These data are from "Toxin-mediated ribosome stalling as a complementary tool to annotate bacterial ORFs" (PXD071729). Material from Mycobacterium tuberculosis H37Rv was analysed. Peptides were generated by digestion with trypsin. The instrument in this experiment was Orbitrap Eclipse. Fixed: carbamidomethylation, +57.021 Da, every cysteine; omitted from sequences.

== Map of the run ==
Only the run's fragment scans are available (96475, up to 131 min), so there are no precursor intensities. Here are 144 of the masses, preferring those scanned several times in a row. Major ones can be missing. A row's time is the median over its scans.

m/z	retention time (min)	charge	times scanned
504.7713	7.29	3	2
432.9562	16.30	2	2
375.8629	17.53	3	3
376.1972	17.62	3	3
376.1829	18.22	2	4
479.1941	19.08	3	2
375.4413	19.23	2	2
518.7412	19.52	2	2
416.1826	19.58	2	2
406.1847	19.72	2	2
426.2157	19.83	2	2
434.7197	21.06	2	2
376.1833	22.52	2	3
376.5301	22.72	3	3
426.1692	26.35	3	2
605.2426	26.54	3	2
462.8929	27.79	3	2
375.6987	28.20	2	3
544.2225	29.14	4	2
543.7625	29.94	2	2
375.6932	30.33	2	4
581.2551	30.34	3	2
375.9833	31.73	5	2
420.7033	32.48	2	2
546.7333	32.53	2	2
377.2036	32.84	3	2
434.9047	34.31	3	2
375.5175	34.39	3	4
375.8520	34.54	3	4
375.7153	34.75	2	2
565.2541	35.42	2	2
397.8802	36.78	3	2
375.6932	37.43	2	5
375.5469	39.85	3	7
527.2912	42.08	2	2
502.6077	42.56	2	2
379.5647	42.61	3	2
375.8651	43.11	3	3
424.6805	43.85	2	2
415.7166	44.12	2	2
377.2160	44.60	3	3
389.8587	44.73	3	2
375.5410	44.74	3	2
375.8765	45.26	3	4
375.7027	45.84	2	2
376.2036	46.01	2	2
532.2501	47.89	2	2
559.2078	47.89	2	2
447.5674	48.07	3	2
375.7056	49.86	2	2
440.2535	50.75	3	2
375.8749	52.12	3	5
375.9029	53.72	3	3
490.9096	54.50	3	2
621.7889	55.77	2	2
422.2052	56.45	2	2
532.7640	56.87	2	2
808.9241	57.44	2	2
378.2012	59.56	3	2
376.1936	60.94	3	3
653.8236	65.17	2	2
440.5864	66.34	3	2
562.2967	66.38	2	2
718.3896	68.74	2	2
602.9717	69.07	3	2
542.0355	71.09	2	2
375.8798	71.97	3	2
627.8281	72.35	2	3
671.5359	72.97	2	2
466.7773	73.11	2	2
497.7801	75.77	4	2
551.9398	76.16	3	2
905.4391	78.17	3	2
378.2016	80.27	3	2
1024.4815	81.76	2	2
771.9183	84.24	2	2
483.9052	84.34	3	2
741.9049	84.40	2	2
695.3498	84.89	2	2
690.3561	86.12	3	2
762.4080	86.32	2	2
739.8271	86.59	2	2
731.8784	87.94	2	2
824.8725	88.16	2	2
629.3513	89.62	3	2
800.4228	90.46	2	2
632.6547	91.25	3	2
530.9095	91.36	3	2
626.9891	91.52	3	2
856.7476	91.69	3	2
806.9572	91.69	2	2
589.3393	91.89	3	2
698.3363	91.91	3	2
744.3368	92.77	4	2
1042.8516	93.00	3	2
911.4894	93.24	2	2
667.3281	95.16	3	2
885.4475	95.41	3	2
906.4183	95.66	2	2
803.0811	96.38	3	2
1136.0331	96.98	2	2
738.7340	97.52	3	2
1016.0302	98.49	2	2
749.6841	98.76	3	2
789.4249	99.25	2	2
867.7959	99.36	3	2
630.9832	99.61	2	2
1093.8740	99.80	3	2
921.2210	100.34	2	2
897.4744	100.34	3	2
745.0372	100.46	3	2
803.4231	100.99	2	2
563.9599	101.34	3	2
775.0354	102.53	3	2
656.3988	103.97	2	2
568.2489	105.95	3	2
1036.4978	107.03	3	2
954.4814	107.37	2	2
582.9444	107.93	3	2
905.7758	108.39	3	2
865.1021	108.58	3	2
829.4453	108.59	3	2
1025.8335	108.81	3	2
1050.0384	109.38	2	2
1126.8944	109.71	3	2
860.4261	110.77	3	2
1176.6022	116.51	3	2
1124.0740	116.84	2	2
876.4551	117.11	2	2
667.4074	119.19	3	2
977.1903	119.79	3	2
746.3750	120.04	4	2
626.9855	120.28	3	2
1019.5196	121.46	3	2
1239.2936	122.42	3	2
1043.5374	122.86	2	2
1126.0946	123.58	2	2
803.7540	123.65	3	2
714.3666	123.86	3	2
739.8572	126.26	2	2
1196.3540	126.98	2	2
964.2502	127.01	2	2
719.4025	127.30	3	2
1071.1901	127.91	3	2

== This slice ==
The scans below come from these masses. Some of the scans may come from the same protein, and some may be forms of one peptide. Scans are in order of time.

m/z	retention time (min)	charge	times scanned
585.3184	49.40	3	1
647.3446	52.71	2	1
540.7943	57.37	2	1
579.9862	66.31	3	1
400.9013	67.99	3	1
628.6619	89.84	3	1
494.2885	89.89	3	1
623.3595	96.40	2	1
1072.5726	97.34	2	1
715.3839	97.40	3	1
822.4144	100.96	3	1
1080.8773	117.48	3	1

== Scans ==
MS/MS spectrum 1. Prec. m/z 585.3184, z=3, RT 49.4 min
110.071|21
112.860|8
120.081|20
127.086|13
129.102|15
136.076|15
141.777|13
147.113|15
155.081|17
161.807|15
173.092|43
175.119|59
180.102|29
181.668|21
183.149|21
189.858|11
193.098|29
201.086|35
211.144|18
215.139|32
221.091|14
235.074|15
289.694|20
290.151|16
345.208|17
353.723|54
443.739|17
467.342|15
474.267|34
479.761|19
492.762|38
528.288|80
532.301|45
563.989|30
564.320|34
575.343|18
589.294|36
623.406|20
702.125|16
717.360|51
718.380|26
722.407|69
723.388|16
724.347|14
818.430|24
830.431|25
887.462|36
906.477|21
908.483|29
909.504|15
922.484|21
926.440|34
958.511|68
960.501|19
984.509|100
Peak assignments:
y1 175.119
y4 474.267
y9^2+ 492.762
parent-64^3+ 563.989
parent-64^3+ 13C 564.320
y5 589.294
b5 623.406
y6 717.360
y7 830.431
y8 887.462
y9 984.509
Leading candidate: RKPIQM[Oxidation]PGLQDVAER
Reliability: 99%
Source protein: Probable chromosome-partitioning protein ParB (parB, P9WIJ9)

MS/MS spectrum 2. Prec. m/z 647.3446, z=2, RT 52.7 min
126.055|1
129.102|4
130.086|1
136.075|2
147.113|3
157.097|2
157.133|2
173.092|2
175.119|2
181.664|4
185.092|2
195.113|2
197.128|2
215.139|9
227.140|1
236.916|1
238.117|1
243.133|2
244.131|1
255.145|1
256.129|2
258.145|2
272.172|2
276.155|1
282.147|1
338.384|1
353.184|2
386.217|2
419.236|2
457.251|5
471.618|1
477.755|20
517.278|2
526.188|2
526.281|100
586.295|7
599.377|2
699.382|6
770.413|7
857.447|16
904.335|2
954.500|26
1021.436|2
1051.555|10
Peak assignments:
PS-28 internal 157.097
y1 175.119
PS internal 185.092
PP internal 195.113
a2 215.139
PSA-18 internal 238.117
b2 243.133
y2-17 255.145
PSA internal 256.129
y2 272.172
PPS internal 282.147
PPSA internal 353.184
y3 386.217
y4 457.251
y9^2+ 477.755
y10-18^2+ 517.278
y10^2+ 526.281
y5 586.295
y6 699.382
y7 770.413
y8 857.447
y9 954.500
y10 1051.555
Leading candidate: EIPPSAIEANPR
Reliability: 99%
Source protein: Probable chromosome-partitioning protein ParB (parB, P9WIJ9)

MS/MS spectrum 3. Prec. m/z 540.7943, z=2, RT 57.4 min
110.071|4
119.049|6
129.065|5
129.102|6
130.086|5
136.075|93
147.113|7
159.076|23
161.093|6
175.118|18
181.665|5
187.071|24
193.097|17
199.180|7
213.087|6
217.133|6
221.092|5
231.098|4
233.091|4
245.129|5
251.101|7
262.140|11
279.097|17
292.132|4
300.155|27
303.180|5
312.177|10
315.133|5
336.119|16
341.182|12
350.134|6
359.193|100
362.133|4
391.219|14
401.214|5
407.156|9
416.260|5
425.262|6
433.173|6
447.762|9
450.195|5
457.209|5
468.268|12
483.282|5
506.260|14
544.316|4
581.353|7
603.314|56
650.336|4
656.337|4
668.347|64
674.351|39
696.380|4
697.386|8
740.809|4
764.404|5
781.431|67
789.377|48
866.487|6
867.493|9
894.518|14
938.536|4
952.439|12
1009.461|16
Peak assignments:
immonium H 110.071
a2 159.076
y1 175.118
b2 187.071
b3 300.155
y2 312.177
y6^2+ 391.219
y3 425.262
y7^2+ 447.762
y8^2+ 483.282
y5-18 650.336
y5 668.347
y6-17 764.404
y6 781.431
y7 894.518
Leading candidate: DALLENIHR
Reliability: 99%
Source protein: Probable chromosome-partitioning protein ParB (parB, P9WIJ9)
Likely interfering peptide: AGYDAPFPDK, 2+, precursor 540.75. Ions: b2 129.065, y1 147.113, y2 262.140, y3 359.193, b4 407.156, y4 506.260, y5 603.314, y6 674.351, y7 789.377, y8 952.439, y9 1009.461

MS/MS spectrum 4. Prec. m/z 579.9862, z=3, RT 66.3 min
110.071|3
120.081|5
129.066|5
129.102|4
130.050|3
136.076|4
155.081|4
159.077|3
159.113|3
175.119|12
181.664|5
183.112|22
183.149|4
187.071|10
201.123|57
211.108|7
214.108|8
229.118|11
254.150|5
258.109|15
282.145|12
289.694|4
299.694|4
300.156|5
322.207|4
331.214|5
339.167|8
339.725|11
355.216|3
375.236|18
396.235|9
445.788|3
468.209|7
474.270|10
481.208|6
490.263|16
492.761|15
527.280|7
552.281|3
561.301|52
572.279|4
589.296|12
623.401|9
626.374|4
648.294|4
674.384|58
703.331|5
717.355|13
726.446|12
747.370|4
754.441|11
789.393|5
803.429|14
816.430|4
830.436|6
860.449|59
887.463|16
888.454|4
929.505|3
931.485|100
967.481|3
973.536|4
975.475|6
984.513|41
Relative to scan 1, the neutral mass is about 16.00 Da lighter. Recurring here: scan 1's y1, y4, y5, y6, y7, y8, y9 and y9^2+.
Peak assignments:
y1 175.119
y4 474.270
y9^2+ 492.761
y5 589.296
b5 623.401
y6 717.355
a6 726.446
b6 754.441
y7 830.436
y8 887.463
y9-17 967.481
y9 984.513
Leading candidate: RKPIQMPGLQDVAER
Reliability: 99%
Source protein: Probable chromosome-partitioning protein ParB (parB, P9WIJ9)
Likely interfering peptide: EVAGELADSLR, 2+, precursor 580.30. Ions: b2 229.118, b3 300.156, y3 375.236, y4 490.263, y5 561.301, y6 674.384, y7 803.429, y8 860.449, y9 931.485

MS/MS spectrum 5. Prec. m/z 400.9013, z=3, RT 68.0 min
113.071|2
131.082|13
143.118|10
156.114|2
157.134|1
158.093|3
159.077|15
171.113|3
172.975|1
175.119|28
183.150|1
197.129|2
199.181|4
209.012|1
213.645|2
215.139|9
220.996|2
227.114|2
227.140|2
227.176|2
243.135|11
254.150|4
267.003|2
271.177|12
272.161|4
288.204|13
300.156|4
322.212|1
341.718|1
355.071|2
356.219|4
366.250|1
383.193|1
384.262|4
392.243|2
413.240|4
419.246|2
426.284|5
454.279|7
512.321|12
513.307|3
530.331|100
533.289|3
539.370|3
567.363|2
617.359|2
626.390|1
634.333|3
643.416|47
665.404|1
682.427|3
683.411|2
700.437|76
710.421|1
Peak assignments:
y1-17 158.093
y1 175.119
b2-17 227.114
y2-17 271.177
y2 288.204
y3 419.246
a4 426.284
b4 454.279
y4 533.289
a5 539.370
b5 567.363
y5 634.333
Leading candidate: SRPLITNMIR
Reliability: 99%
Source protein: Probable chromosome-partitioning protein ParB (parB, P9WIJ9)

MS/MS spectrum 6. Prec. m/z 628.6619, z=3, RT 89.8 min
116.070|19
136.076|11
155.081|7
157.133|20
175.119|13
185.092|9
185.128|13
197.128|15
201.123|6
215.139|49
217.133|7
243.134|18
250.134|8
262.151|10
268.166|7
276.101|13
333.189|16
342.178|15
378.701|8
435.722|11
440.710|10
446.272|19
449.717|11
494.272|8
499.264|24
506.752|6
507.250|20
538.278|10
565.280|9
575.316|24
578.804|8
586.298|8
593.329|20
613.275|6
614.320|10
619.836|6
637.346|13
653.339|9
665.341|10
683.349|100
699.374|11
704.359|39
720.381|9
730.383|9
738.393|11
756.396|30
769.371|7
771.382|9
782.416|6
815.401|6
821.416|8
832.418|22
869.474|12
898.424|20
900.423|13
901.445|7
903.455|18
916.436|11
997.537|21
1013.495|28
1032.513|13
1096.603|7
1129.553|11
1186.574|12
Peak assignments:
a2 157.133
y1 175.119
b2 185.128
y2 262.151
y3 333.189
y4 446.272
y10^2+ 565.280
y5 575.316
y6 704.359
y7 832.418
y8 903.455
y10 1129.553
y11 1186.574
Leading candidate: ALLSLEAGPEAQEELASR
Reliability: 99%
Source protein: Probable chromosome-partitioning protein ParB (parB, P9WIJ9)
Likely interfering peptide: ELPFGVHVTCP, 2+, precursor 628.31. Ions: y1 116.070, b2 243.134, y2 276.101, y5 613.275, y7 769.371, y8 916.436, y9 1013.495

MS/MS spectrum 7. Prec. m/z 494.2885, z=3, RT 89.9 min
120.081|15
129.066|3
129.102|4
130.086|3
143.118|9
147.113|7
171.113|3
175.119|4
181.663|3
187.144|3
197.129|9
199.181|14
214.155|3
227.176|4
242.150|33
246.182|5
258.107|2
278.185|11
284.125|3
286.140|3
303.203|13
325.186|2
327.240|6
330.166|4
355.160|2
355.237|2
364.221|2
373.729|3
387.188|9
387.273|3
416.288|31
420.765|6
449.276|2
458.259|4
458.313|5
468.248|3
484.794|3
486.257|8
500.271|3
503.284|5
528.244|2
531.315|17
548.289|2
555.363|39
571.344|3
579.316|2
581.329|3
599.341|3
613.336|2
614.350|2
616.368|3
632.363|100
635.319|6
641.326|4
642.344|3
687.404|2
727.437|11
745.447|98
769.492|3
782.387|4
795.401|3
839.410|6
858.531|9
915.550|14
Peak assignments:
y1 175.119
y5^2+ 278.185
y3 387.273
y8^2+ 420.765
y4 458.313
b6 528.244
y5 555.363
a7 613.336
b7 641.326
y7 769.492
b9-18 795.401
Leading candidate: AAQEAGLATIPAIVR
Reliability: 90%
Source protein: Probable chromosome-partitioning protein ParB (parB, P9WIJ9)
Likely interfering peptide: AGLLTDLGVK, 2+, precursor 493.80. Ions: b2 129.066, y1 147.113, b3 242.150, y2 246.182, y3 303.203, b4 355.237, y4 416.288, y5 531.315, y6 632.363, y7 745.447, y8 858.531, y9 915.550

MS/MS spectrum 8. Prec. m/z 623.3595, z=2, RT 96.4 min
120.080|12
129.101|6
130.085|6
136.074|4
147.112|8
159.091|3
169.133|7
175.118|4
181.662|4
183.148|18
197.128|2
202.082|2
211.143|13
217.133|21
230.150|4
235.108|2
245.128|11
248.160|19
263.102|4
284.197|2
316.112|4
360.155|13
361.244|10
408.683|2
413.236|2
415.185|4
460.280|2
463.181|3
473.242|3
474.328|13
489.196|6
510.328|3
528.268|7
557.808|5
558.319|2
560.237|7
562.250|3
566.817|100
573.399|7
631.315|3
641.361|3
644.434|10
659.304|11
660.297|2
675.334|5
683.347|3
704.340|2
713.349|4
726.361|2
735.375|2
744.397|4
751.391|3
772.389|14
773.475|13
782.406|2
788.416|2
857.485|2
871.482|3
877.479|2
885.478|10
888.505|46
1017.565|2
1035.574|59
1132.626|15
Peak assignments:
immonium F 120.080
y1-18 129.101
y1-17 130.085
y1 147.112
a2 183.148
b2 211.143
PF-28 internal 217.133
y2-18 230.150
FD-28 internal 235.108
PF internal 245.128
y2 248.160
FD internal 263.102
AVL internal 284.197
DEA internal 316.112
PFD internal 360.155
y3 361.244
DEAV internal 415.185
FDEA internal 463.181
b4 473.242
y4 474.328
PFDE internal 489.196
y10-18^2+ 557.808
PFDEA internal 560.237
y10^2+ 566.817
y5 573.399
y6 644.434
PFDEAV internal 659.304
a7 744.397
b7 772.389
y7 773.475
y8-17 871.482
b8 885.478
y8 888.505
y9-18 1017.565
y9 1035.574
y10 1132.626
Leading candidate: LPFDEAVLLTK
Reliability: 99%
Source protein: Conserved protein (Rv0523c, O06389)

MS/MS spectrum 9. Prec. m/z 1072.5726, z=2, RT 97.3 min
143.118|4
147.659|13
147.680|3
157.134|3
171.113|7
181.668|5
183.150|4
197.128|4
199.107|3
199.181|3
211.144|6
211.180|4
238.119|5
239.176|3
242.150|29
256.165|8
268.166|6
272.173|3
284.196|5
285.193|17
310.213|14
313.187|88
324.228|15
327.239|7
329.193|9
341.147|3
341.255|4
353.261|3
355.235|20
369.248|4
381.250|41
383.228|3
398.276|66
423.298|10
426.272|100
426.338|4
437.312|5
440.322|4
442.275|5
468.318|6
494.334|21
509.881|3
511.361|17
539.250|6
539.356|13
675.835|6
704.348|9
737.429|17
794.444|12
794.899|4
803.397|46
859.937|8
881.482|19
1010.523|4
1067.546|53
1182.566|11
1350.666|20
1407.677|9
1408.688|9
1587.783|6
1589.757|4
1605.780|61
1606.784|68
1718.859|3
Peak assignments:
a2 143.118
b2 171.113
IP-28 internal 183.150
PT internal 199.107
IP internal 211.144
b3 242.150
LAA internal 256.165
LGP internal 268.166
y2 272.173
a4 285.193
b4 313.187
LIP internal 324.228
y3 329.193
GPAD internal 341.147
LAAL internal 369.248
a5 398.276
b5 426.272
y4 442.275
a6 511.361
b6 539.356
y14^2+ 675.835
y15^2+ 704.348
y7 737.429
y8 794.444
y17^2+ 803.397
y18^2+ 859.937
y9 881.482
y10 1010.523
y11 1067.546
y12 1182.566
b15 1350.666
y15 1407.677
y15 13C 1408.688
y17-18 1587.783
y17 1605.780
y17 13C 1606.784
y18 1718.859
Leading candidate: GLAALIPTGPADGESGPPTLGPR
Reliability: 99%
Source protein: Probable chromosome-partitioning protein ParB (parB, P9WIJ9)

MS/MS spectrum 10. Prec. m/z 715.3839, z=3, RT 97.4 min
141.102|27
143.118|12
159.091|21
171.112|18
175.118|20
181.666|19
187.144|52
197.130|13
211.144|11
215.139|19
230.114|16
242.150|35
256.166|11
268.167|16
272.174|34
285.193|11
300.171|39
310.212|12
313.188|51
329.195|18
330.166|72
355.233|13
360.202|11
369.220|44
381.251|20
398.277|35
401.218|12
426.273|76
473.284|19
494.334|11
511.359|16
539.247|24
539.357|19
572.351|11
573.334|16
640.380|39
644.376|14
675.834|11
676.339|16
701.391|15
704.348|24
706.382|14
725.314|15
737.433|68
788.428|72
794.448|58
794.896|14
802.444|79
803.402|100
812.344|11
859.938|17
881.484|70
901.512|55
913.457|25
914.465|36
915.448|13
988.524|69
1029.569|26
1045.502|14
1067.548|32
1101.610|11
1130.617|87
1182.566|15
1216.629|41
The same neutral mass as scan 9, in a different charge state and at about the same time. The peaks in common include scan 9's y8, y9, y11, y12, y14^2+, y15^2+, y17^2+ and y18^2+.
Peak assignments:
a2 143.118
b2 171.112
y1 175.118
IP internal 211.144
b3 242.150
LAA internal 256.166
LGP internal 268.167
y2 272.174
a4 285.193
b4 313.188
y3 329.195
y7^2+ 369.220
a5 398.277
b5 426.273
a6 511.359
PTGPAD internal 539.247
b6 539.357
y6 640.380
y14^2+ 675.834
y14^2+ 13C 676.339
y15^2+ 704.348
y7 737.433
y8 794.448
y17-17^2+ 794.896
y17^2+ 803.402
y18^2+ 859.938
y9 881.484
y11 1067.548
y12 1182.566
Leading candidate: GLAALIPTGPADGESGPPTLGPR
Reliability: 99%
Source protein: Probable chromosome-partitioning protein ParB (parB, P9WIJ9)
Likely interfering peptide: TLDLWSAALQANK, 2+, precursor 715.89. Ions: b2 215.139, b3 330.166, y5 573.334, y6 644.376, y8 802.444, y9 988.524, y10 1101.610, y11 1216.629

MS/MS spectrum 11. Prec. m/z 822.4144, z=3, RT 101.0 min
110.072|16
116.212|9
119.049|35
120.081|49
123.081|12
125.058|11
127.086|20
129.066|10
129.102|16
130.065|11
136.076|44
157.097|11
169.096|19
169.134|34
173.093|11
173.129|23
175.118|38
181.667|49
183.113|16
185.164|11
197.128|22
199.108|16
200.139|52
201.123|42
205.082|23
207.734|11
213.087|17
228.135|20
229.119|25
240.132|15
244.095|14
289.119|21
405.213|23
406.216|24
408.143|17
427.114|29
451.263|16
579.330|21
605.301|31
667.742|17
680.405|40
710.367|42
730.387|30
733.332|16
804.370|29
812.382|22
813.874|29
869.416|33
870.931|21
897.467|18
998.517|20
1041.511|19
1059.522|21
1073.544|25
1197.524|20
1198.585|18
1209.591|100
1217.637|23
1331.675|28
Peak assignments:
immonium Y 136.076
y1 175.118
IGG internal 228.135
y7^2+ 405.213
y3 451.263
y5 579.330
y11^2+ 605.301
y6 710.367
b8 733.332
b12-18 1041.511
b12 1059.522
y11 1209.591
Leading candidate: MGSATADVVIGGPVPDTSVMGAIYR isolated at M+1
Reliability: 90%
Source protein: Probable chromosome-partitioning protein ParB (parB, P9WIJ9)

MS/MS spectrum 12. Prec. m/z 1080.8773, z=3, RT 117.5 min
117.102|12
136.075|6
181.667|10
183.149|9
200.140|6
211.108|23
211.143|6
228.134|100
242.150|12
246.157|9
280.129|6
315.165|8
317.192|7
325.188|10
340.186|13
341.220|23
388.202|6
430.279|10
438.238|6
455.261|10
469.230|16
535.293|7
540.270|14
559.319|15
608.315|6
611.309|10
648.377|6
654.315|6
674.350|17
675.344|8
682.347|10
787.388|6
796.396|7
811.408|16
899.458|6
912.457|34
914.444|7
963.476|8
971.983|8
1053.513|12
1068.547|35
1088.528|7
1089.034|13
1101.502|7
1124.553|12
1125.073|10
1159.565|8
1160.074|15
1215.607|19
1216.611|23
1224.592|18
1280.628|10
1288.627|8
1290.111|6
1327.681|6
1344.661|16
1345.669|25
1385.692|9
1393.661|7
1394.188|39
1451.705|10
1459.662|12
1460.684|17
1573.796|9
Peak assignments:
immonium Y 136.075
PL-28 internal 183.149
a2 200.140
b2-17 211.108
PL internal 211.143
b2 228.134
QL internal 242.150
y2 246.157
y3 317.192
LNP internal 325.188
PLE internal 340.186
b3 341.220
y4 430.279
b4-17 438.238
b4 455.261
PLEE internal 469.230
b5-17 535.293
PLEEA internal 540.270
y5 559.319
y11^2+ 608.315
PLEEAA internal 611.309
b6-17 648.377
y6 674.350
y7 811.408
y8 912.457
y10 1068.547
y19^2+ 1088.528
y19^2+ 13C 1089.034
y21^2+ 1159.565
y21^2+ 13C 1160.074
y11 1215.607
y11 13C 1216.611
y23^2+ 1288.627
y12 1344.661
y12 13C 1345.669
y25^2+ 1393.661
y13 1459.662
Leading candidate: VQLNPLEEAAAYQQLLDEFGVTHDELAAR
Reliability: 99%
Source protein: Probable chromosome-partitioning protein ParB (parB, P9WIJ9)

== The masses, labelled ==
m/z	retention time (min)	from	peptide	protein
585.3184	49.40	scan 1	RKPIQM[Oxidation]PGLQDVAER	parB
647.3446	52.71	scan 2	EIPPSAIEANPR	parB
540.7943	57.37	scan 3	DALLENIHR	parB
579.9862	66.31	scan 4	RKPIQMPGLQDVAER	parB
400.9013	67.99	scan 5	SRPLITNMIR	parB
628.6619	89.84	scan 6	ALLSLEAGPEAQEELASR	parB
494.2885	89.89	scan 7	AAQEAGLATIPAIVR	parB
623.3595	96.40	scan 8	LPFDEAVLLTK	Conserved protein (O06389)
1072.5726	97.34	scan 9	GLAALIPTGPADGESGPPTLGPR	parB
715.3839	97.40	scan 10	GLAALIPTGPADGESGPPTLGPR	parB
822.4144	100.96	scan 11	MGSATADVVIGGPVPDTSVMGAIYR isolated at M+1	parB
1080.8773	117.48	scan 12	VQLNPLEEAAAYQQLLDEFGVTHDELAAR	parB

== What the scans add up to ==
- Scans 1, 2, 3, 4, 5, 6, 7, 9, 10, 11 and 12: 9 peptides of Probable chromosome-partitioning protein ParB (parB, P9WIJ9). These scans cover residues 14-73, 125-139, 149-186, 190-199, 223-240 and 279-293 of its 344 residues.